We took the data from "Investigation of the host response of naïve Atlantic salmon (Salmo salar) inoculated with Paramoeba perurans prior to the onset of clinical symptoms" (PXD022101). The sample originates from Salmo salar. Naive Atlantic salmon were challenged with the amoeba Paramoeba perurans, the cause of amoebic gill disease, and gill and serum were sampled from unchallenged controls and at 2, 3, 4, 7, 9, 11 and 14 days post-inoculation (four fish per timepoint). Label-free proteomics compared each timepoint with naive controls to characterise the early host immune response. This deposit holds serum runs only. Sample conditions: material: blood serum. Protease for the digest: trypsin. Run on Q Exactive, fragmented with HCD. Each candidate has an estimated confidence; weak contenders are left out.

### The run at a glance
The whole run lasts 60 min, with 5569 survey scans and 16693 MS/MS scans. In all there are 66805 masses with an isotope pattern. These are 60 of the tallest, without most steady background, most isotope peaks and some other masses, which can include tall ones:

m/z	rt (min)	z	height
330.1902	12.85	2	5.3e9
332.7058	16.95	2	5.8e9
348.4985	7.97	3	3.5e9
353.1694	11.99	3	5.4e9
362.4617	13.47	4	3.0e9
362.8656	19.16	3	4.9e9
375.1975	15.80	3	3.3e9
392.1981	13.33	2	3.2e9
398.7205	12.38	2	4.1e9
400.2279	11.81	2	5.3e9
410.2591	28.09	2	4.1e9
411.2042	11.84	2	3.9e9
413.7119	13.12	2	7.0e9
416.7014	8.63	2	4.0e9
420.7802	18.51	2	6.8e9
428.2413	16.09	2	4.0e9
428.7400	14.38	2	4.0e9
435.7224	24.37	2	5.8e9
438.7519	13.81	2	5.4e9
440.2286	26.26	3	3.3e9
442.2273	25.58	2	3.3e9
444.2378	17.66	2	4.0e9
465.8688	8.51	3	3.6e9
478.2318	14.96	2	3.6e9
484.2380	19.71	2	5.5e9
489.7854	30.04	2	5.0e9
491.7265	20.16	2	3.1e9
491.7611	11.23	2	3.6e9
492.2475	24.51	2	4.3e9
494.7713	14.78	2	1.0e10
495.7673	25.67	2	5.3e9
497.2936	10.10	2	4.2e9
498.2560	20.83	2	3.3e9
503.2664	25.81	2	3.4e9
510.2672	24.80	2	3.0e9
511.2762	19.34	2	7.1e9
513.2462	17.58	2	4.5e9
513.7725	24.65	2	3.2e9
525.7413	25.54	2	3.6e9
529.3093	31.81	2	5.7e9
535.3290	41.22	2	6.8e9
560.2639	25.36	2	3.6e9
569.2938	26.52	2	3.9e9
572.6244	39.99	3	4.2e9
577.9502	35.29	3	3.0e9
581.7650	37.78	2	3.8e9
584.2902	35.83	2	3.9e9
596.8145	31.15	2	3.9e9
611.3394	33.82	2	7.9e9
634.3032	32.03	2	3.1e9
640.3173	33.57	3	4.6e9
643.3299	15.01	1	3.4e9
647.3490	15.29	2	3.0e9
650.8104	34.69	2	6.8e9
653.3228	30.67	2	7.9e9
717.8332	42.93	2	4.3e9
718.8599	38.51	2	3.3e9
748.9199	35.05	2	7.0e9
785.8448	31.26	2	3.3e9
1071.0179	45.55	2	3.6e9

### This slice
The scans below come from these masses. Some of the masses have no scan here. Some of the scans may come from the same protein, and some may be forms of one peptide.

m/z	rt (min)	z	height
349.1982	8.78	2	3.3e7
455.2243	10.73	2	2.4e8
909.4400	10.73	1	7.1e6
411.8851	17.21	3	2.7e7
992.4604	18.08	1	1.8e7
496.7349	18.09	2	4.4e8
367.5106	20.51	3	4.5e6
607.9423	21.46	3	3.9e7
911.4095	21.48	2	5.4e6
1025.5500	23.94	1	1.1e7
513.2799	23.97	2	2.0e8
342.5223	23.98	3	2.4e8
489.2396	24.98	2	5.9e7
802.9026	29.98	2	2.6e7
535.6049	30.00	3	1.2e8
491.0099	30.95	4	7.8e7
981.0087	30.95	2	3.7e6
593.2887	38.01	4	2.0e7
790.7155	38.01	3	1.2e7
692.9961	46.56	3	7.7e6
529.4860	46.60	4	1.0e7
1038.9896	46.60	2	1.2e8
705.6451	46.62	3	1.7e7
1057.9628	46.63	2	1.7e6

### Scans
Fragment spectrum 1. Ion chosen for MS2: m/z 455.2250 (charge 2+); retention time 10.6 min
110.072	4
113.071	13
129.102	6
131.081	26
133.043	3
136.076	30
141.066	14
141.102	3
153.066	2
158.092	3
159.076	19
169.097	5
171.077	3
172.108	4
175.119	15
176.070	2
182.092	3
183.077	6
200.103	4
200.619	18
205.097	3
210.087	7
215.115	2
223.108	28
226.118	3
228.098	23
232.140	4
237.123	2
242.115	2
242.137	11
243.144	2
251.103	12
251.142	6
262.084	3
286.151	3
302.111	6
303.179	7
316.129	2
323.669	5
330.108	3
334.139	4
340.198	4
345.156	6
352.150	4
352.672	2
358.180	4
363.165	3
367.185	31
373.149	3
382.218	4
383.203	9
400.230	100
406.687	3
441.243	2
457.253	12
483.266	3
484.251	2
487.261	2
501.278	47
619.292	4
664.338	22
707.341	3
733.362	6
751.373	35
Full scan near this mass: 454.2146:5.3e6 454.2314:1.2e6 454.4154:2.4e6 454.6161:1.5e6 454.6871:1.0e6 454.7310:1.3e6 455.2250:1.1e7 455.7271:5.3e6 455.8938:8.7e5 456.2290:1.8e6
Likeliest peptide: GTSYTPAGR [near certain, 99%]
Peak annotations: y4 (400.230) | y5 (501.278) | y7 (751.373) | y7-H2O^2+ (367.185) | immonium Y (136.076) | int(SY-CO) (223.108) | a2 (131.081) | b3-H2O (228.098) | y6 (664.338) | b2 (159.076) | y4^2+ (200.619) | y1 (175.119) | b2-H2O (141.066) | int(SY) (251.103) | y5-H2O^2+ (242.137) | y4-NH3 (383.203) | y3 (303.179) | y7-H2O (733.362) | y5^2+ (251.142) | y6-H2O^2+ (323.669) | int(PA) (169.097) | int(TSY) (352.150) | y2 (232.140) | int(TSY-H2O) (334.139) | y4-H2O (382.218) | y1-NH3 (158.092) | y5-H2O (483.266) | int(PA-CO) (141.102) | int(PAG) (226.118) | y3-NH3 (286.151) | y5-NH3 (484.251) | y2-NH3 (215.115)

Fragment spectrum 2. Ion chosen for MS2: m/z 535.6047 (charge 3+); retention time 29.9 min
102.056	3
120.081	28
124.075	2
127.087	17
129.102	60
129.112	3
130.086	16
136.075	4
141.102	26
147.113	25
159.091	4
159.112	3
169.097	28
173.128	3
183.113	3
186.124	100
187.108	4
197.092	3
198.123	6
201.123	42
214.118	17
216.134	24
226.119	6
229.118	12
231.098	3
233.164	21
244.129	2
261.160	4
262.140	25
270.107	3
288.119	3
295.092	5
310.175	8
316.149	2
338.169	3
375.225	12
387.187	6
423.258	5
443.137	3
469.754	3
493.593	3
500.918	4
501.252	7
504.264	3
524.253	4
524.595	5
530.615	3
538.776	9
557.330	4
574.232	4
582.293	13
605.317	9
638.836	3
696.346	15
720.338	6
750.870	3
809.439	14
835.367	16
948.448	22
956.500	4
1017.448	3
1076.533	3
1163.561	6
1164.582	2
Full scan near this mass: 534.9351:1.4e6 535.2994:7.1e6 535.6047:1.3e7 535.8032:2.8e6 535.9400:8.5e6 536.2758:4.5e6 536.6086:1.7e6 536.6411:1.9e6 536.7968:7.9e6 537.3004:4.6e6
Likeliest peptide: NVDISKLDDTEIDK [near certain, 99%]
Peak annotations: a2 (186.124) | y1-H2O (129.102) | int(IS) (201.123) | y1 (147.113) | y2 (262.140) | int(SK) (216.134) | y8 (948.448) | b2 (214.118) | y1-NH3 (130.086) | y7 (835.367) | y12^2+ (696.346) | y10^2+ (582.293) | int(DI) (229.118) | y3 (375.225) | y5 (605.317) | y9^2+ (538.776) | y6 (720.338) | y10 (1163.561) | int(SK-H2O) (198.123) | int(IS-H2O) (183.113) | y11^2+ (638.836) | y4 (504.264) | int(IS-CO) (173.128) | int(TE) (231.098) | y9 (1076.533) | b2-NH3 (197.092) | immonium E (102.056) | int(DIS) (316.149) | y2-H2O (244.129)

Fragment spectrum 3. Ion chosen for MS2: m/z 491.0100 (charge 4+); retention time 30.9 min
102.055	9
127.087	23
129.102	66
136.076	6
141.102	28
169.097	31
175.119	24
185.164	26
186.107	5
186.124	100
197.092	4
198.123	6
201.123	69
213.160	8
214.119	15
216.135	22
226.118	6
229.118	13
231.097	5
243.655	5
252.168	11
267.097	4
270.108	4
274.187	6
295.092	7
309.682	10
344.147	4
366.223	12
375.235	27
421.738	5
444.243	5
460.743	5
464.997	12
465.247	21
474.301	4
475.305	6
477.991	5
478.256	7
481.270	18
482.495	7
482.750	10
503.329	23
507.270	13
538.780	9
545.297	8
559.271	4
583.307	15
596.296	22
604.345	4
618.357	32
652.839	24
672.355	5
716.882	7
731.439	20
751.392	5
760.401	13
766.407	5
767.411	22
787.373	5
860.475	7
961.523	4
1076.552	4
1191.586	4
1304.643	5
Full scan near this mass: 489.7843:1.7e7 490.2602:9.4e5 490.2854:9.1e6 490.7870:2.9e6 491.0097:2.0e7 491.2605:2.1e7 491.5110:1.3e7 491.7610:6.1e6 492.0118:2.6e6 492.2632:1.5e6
Relative to scan 2, the neutral mass is about 356.22 Da heavier. Shared peaks include scan 2's b2. Moved by the same mass: that scan's y1 to 503.329 (y4 here), y2 to 618.357 (y5 here), y3 to 731.439 (y6 here), y4 to 860.475 (y7 here), y5 to 961.523 (y8 here).
Likeliest peptide: NVDISKLDDTEIDKTVR [near certain, 99%]
Peak annotations: a2 (186.124) | int(IS) (201.123) | y5 (618.357) | y3 (375.235) | y1 (175.119) | y11^2+ (652.839) | y4 (503.329) | int(SK) (216.135) | y10^2+ (596.296) | y6 (731.439) | y8^2+ (481.270) | b2 (214.119) | y15^3+ (583.307) | int(DI) (229.118) | y13^2+ (760.401) | y13^3+ (507.270) | y6^2+ (366.223) | y4^2+ (252.168) | y5^2+ (309.682) | immonium E (102.055) | y9^2+ (538.780) | y12^2+ (716.882) | y7 (860.475) | y12^3+ (478.256) | int(SK-H2O) (198.123) | y2 (274.187) | y4-NH3^2+ (243.655) | y13-H2O^2+ (751.392) | int(DISK) (444.243) | int(TE) (231.097) | y7-H2O^2+ (421.738) | y8 (961.523) | y10 (1191.586) | y9 (1076.552) | b2-NH3 (197.092) | int(LDD) (344.147)

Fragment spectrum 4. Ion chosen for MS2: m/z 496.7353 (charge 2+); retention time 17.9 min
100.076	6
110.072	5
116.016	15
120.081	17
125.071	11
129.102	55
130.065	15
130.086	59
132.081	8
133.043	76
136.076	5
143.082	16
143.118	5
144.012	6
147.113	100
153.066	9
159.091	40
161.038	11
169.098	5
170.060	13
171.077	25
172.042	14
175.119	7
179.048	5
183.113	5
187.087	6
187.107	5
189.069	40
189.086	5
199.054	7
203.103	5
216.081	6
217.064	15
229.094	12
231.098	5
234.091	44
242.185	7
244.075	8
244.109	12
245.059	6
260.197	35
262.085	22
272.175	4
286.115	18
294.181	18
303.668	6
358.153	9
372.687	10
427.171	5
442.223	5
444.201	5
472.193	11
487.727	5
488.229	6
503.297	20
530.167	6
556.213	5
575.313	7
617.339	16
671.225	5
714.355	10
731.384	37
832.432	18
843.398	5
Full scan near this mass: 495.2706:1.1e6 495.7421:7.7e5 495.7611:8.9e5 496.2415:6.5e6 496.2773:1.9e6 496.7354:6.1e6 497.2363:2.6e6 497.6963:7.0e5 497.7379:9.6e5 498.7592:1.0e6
Likeliest peptide: C(cam)TNNGWIK [near certain, 99%]
Peak annotations: y1 (147.113) | a1 (133.043) | y1-NH3 (130.086) | y1-H2O (129.102) | a2 (234.091) | immonium W (159.091) | y6 (731.384) | y2 (260.197) | b2 (262.085) | y4 (503.297) | y7 (832.432) | int(NNG) (286.115) | y5 (617.339) | int(GW) (244.109) | int(NN) (229.094) | int(NNGW) (472.193) | y6-NH3 (714.355) | int(NGW) (358.153) | b2-H2O (244.075) | y2-H2O (242.185) | b5-NH3 (530.167) | p-H2O^2+ (487.727)

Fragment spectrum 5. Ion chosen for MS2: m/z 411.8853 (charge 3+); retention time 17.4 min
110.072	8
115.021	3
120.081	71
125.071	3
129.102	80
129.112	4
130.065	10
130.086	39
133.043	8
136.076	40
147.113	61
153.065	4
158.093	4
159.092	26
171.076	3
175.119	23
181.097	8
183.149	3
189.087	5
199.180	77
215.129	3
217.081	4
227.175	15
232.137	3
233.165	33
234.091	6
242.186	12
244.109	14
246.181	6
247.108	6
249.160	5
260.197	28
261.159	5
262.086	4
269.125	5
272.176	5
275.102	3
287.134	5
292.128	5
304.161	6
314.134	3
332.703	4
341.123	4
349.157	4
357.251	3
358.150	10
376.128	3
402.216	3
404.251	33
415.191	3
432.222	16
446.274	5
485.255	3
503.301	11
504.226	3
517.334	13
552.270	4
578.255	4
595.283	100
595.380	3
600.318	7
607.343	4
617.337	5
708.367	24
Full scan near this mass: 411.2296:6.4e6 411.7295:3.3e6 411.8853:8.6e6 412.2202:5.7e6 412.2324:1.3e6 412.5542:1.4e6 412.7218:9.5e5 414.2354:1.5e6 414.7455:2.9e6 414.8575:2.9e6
Compared with scan 4, this peptide measures about 241.18 Da heavier. The peaks in common include scan 4's y1, y2, y4 and y5.
Likeliest peptide: LKC(cam)TNNGWIK [near certain, 99%]
Peak annotations: y1-H2O (129.102) | y1 (147.113) | y1-NH3 (130.086) | y2 (260.197) | immonium W (159.092) | b2 (242.186) | y4 (503.301) | int(NGW) (358.150) | immonium C(cam) (133.043) | y5-NH3 (600.318) | y3 (446.274) | y5 (617.337) | y9-NH3^2+ (552.270) | b3 (402.216) | int(C(cam)TN) (376.128) | y3-NH3^2+ (215.129) | int(KC(cam)TN) (504.226) | b4-H2O (485.255)

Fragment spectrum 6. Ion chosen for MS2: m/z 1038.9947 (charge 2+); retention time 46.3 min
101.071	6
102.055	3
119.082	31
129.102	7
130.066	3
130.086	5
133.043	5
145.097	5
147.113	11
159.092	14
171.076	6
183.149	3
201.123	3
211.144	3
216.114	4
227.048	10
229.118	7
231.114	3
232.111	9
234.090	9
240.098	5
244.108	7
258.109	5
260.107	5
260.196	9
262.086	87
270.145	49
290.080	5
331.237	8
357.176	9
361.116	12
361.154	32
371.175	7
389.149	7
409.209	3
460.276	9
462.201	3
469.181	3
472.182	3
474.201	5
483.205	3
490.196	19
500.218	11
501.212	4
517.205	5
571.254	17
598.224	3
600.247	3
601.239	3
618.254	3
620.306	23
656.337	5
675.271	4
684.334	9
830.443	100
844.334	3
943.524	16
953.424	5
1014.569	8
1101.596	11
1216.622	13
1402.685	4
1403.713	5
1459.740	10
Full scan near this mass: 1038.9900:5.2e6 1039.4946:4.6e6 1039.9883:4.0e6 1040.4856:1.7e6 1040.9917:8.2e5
Likeliest peptide: TC(cam)VEQGWDSALPIC(cam)EALK [near certain, 99%]
Peak annotations: y7 (830.443) | b2 (262.086) | b3 (361.154) | y5 (620.306) | b4 (490.196) | int(PIC(cam)EA) (571.254) | y8 (943.524) | immonium W (159.092) | y11 (1216.622) | int(C(cam)EA) (361.116) | int(PIC(cam)E) (500.218) | y10 (1101.596) | y1 (147.113) | y4 (460.276) | int(VEQ) (357.176) | y2 (260.196) | a2 (234.090) | int(PIC(cam)EAL) (684.334) | int(C(cam)V-CO) (232.111) | y9 (1014.569) | y3 (331.237) | int(C(cam)VE) (389.149) | int(VE) (229.118) | int(PIC(cam)) (371.175) | y1-H2O (129.102) | int(GW) (244.108) | immonium Q (101.071) | int(C(cam)E) (290.080) | int(C(cam)V) (260.107) | int(IC(cam)EA) (474.201) | int(EQ) (258.109) | int(C(cam)VEQ) (517.205) | immonium C(cam) (133.043) | y1-NH3 (130.086) | int(EQ-H2O) (240.098) | int(GW-CO) (216.114) | b6 (675.271) | int(EQGW) (501.212) | int(LP-CO) (183.149) | int(VE-CO) (201.123) | b5 (618.254) | b4-H2O (472.182) | b5-H2O (600.247) | immonium E (102.055) | b7-NH3 (844.334) | int(LP) (211.144) | a4 (462.201)

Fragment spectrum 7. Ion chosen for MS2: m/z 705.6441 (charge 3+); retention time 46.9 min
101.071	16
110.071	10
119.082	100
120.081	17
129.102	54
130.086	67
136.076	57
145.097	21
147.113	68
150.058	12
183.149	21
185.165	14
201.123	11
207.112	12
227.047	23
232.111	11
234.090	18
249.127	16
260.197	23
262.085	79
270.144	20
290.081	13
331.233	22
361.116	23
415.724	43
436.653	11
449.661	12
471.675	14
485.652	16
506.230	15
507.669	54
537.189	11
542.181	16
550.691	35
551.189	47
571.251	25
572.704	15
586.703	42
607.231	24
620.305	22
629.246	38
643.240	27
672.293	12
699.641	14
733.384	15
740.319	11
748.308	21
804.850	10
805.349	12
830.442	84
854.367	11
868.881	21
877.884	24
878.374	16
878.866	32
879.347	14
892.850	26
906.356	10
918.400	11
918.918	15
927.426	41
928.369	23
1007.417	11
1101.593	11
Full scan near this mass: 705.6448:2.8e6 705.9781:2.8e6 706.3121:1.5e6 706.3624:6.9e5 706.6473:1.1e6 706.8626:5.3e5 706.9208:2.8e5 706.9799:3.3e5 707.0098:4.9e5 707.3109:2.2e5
Relative to scan 6, this peptide measures about 37.94 Da heavier. Shared peaks include scan 6's b2, y1, y2, y3, y5, y7 and y10.
Likeliest peptide: TC(cam)VEQGWDSALPIC(cam)EALK with a calcium ion in place of two protons (+37.947 Da) (unlocalised) [very likely, 90%]
Peak annotations: y7 (830.442) | b2 (262.085) | y1 (147.113) | y1-NH3 (130.086) | y1-H2O (129.102) | y7^2+ (415.724) | y16^2+ (927.426) | int(PIC(cam)EA) (571.251) | y15^2+ (877.884) | y2 (260.197) | int(C(cam)EA) (361.116) | y3 (331.233) | y5 (620.305) | y15-H2O^2+ (868.881) | a2 (234.090) | immonium Q (101.071) | y6 (733.384) | p-H2O^3+ (699.641) | y14-NH3^2+ M+1 (805.349) | y10 (1101.593) | y14-NH3^2+ (804.850)

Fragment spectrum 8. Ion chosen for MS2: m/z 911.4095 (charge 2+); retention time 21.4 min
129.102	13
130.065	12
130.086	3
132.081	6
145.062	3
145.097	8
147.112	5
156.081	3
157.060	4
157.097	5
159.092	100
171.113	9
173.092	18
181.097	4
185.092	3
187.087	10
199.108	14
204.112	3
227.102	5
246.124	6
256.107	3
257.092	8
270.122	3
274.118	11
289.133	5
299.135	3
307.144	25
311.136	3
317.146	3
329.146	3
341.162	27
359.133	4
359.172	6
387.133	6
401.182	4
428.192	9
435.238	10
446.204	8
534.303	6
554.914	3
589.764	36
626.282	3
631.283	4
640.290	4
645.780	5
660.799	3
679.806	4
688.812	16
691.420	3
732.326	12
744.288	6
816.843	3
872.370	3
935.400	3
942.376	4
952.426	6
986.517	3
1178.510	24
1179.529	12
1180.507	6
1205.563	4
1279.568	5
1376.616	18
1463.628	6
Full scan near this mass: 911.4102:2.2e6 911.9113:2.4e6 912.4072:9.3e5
Likeliest peptide: ATWSPTPEC(cam)EEVKC(cam)K [near certain, 99%]
Peak annotations: immonium W (159.092) | y9^2+ (589.764) | b3-H2O (341.162) | y2 (307.144) | y9 (1178.510) | b2 (173.092) | y11 (1376.616) | y11^2+ (688.812) | int(PT) (199.108) | y1-H2O (129.102) | y12^2+ (732.326) | int(WS) (274.118) | y3 (435.238) | int(PT-CO) (171.113) | b4-H2O (428.192) | b4 (446.204) | a2 (145.097) | int(WS-CO) (246.124) | b3 (359.172) | y4 (534.303) | y12 (1463.628) | int(PEC(cam)EEV) (744.288) | int(PEC(cam)) (387.133) | y7 (952.426) | int(PE) (227.102) | y2-H2O (289.133) | y10 (1279.568) | y1 (147.112) | int(SP-CO) (157.097) | y10^2+ (640.290) | y10-H2O^2+ (631.283) | y11-H2O^2+ (679.806) | int(PT-H2O) (181.097) | y1-NH3 (130.086) | int(WS-H2O) (256.107) | int(SP) (185.092) | y7-NH3 (935.400) | y13-NH3^2+ (816.843)

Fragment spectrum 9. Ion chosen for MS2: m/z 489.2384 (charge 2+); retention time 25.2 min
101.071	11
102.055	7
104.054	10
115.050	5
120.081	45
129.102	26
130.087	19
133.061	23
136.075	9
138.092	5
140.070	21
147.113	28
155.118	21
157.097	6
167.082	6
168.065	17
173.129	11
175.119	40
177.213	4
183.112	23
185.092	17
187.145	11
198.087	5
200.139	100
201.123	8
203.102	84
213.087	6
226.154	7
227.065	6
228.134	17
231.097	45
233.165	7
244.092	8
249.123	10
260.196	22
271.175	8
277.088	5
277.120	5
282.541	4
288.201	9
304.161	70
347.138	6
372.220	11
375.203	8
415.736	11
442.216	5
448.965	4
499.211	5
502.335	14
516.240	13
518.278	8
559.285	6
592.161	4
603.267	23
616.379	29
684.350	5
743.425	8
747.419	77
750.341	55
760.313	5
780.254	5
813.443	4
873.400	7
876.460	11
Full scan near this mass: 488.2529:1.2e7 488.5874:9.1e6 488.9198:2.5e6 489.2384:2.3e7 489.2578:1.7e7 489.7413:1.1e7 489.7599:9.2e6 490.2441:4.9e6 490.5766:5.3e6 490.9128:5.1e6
Likeliest peptide: NLFSPDER [near certain, 99%]
Peak annotations: a2 (200.139) | y2 (304.161) | y6 (750.341) | immonium F (120.081) | y1 (175.119) | y5 (603.267) | b2 (228.134) | y4 (516.240) | b3 (375.203) | immonium E (102.055) | b5 (559.285) | y4-NH3 (499.211)
Likely co-fragmented peptide: TEMNTLLR, 2+, precursor 489.26. Ions: b2 (231.097) | y2 (288.201) | y4 (502.335) | y5 (616.379) | y6 (747.419) | y7 (876.460)

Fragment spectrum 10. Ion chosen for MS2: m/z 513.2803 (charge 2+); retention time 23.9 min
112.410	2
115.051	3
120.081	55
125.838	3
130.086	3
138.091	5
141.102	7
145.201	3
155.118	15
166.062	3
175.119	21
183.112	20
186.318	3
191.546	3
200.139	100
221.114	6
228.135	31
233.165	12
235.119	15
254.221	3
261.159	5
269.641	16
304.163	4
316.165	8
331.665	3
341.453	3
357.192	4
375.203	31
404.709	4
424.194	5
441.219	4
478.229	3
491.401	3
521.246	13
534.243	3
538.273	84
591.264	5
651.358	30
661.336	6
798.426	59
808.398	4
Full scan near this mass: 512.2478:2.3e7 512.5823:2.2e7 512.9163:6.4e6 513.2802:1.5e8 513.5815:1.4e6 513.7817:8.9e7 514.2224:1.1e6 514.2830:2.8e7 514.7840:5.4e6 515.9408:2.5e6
Likeliest peptide: NLFLPHER [near certain, 99%]
Peak annotations: a2 (200.139) | y4 (538.273) | y6 (798.426) | immonium F (120.081) | b2 (228.135) | b3 (375.203) | y5 (651.358) | y1 (175.119) | y4^2+ (269.641) | int(PH) (235.119) | y4-NH3 (521.246) | int(LF-CO) (233.165) | y3-NH3 (424.194) | int(LF) (261.159) | b3-H2O (357.192) | y3 (441.219) | y2 (304.163)

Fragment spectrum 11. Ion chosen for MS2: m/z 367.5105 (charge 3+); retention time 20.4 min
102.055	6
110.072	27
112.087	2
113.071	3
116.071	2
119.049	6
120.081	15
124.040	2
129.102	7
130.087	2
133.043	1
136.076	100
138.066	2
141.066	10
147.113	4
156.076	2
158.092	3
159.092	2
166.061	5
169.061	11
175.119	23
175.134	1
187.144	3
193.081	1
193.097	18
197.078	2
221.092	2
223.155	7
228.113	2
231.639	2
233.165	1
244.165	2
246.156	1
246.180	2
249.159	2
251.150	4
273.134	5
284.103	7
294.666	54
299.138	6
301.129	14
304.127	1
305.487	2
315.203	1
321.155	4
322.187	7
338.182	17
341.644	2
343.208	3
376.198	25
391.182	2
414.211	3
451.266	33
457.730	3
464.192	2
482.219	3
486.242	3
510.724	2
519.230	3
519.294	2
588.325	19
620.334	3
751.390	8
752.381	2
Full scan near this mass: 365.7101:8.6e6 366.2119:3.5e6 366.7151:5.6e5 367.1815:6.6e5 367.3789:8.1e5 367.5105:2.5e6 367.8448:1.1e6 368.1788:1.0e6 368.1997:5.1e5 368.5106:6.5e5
Likeliest peptide: EGYYHIYR [near certain, 99%]
Peak annotations: immonium Y (136.076) | y4^2+ (294.666) | y3 (451.266) | immonium H (110.072) | y5^2+ (376.198) | y1 (175.119) | y4 (588.325) | int(GY-CO) (193.097) | y2 (338.182) | int(YH) (301.129) | b2-H2O (169.061) | y5 (751.390) | int(HI-CO) (223.155) | a1 (102.055) | int(YH-CO) (273.134) | int(HI) (251.150) | y2-NH3 (321.155) | y6^2+ (457.730) | y1-NH3 (158.092) | y7^2+ (486.242) | int(YHI) (414.211) | int(GY) (221.092) | y6^3+ (305.487) | int(YYH) (464.192) | immonium R-NH3 (112.087)

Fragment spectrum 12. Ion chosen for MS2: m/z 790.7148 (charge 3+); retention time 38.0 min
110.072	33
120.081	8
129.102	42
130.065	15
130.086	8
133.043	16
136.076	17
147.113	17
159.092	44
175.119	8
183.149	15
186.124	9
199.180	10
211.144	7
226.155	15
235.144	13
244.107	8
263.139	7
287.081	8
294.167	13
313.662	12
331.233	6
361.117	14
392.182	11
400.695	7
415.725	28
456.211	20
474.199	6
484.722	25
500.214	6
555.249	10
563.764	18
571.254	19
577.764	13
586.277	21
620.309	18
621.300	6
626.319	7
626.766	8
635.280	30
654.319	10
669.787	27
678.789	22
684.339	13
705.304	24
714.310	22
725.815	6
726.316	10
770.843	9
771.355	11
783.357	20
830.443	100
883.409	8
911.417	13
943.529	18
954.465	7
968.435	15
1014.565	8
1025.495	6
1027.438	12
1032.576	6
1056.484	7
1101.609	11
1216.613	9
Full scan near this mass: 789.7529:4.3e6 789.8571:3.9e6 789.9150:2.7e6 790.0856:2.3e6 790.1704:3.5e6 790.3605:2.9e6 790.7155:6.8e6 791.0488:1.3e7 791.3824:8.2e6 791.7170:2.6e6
Relative to scan 6, the neutral mass is about 293.15 Da heavier. The peaks in common include that scan's y1, y3, y5, y7, y8, y9, y10 and y11. Moved by the same mass: that scan's b4 to 783.357 (b6 here), b5 to 911.417 (b7 here), b6 to 968.435 (b8 here).
Likeliest peptide: HRTC(cam)VEQGWDSALPIC(cam)EALK [near certain, 99%]
Peak annotations: y7 (830.443) | immonium W (159.092) | y1-H2O (129.102) | immonium H (110.072) | b10^2+ (635.280) | y7^2+ (415.725) | b11-H2O^2+ (669.787) | b8^2+ (484.722) | b12-H2O^2+ (705.304) | b11^2+ (678.789) | b12^2+ (714.310) | b6 (783.357) | b7^2+ (456.211) | int(PIC(cam)EA) (571.254) | y5 (620.309) | y8 (943.529) | y1 (147.113) | immonium C(cam) (133.043) | b8 (968.435) | int(LP-CO) (183.149) | int(C(cam)EA) (361.117) | b9^2+ (577.764) | int(PIC(cam)EAL) (684.339) | b7 (911.417) | b2 (294.167) | y10 (1101.609) | b6^2+ (392.182) | b5 (654.319) | b4 (555.249) | y11 (1216.613) | b13^2+ (770.843) | y1-NH3 (130.086) | int(GW) (244.107) | b10-NH3^2+ (626.766) | y9 (1014.565) | int(LP) (211.144) | a5 (626.319) | int(IC(cam)EA) (474.199) | y3 (331.233) | int(PIC(cam)E) (500.214)

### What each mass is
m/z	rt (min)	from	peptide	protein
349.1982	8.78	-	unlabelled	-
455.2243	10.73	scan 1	GTSYTPAGR	Complement factor H (A0ABM3CBC1)
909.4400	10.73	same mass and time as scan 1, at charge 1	GTSYTPAGR	Complement factor H (A0ABM3CBC1)
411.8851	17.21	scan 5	LKC(cam)TNNGWIK	Complement factor H (A0ABM3CBC1)
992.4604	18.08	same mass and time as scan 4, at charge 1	C(cam)TNNGWIK	Complement factor H (A0ABM3CBC1)
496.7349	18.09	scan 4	C(cam)TNNGWIK	Complement factor H (A0ABM3CBC1)
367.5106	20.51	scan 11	EGYYHIYR	a variant or close relative of Complement factor H (A0ABM3CBC1)
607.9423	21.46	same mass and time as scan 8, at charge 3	ATWSPTPEC(cam)EEVKC(cam)K	Complement factor H (A0ABM3CBC1)
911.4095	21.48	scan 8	ATWSPTPEC(cam)EEVKC(cam)K	Complement factor H (A0ABM3CBC1)
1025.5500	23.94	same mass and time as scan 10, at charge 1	NLFLPHER	Complement factor H (A0ABM3CBC1)
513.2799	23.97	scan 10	NLFLPHER	Complement factor H (A0ABM3CBC1)
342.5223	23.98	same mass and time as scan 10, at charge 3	NLFLPHER	Complement factor H (A0ABM3CBC1)
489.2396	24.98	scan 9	NLFSPDER	a variant or close relative of Complement factor H (A0ABM3CBC1)
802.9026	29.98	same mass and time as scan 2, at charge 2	NVDISKLDDTEIDK	Complement factor H (A0ABM3CBC1)
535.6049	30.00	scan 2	NVDISKLDDTEIDK	Complement factor H (A0ABM3CBC1)
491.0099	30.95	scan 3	NVDISKLDDTEIDKTVR	Complement factor H (A0ABM3CBC1)
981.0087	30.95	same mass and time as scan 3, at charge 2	NVDISKLDDTEIDKTVR	Complement factor H (A0ABM3CBC1)
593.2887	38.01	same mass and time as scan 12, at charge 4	HRTC(cam)VEQGWDSALPIC(cam)EALK	Complement factor H (A0ABM3CBC1)
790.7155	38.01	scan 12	HRTC(cam)VEQGWDSALPIC(cam)EALK	Complement factor H (A0ABM3CBC1)
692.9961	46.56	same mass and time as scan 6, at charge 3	TC(cam)VEQGWDSALPIC(cam)EALK	Complement factor H (A0ABM3CBC1)
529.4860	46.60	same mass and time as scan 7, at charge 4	TC(cam)VEQGWDSALPIC(cam)EALK with a calcium ion in place of two protons (+37.947 Da) (unlocalised)	Complement factor H (A0ABM3CBC1)
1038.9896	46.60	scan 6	TC(cam)VEQGWDSALPIC(cam)EALK	Complement factor H (A0ABM3CBC1)
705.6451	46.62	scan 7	TC(cam)VEQGWDSALPIC(cam)EALK with a calcium ion in place of two protons (+37.947 Da); the site is not settled	Complement factor H (A0ABM3CBC1)
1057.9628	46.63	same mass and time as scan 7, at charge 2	TC(cam)VEQGWDSALPIC(cam)EALK and a calcium ion in place of two protons (+37.947 Da), position not fixed by the fragments	Complement factor H (A0ABM3CBC1)

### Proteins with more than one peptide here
- Scans 1, 2, 3, 4, 5, 6, 7, 8, 9, 10, 11 and 12: 11 peptides of Complement factor H (LOC106595673, A0ABM3CBC1) or of its close relatives.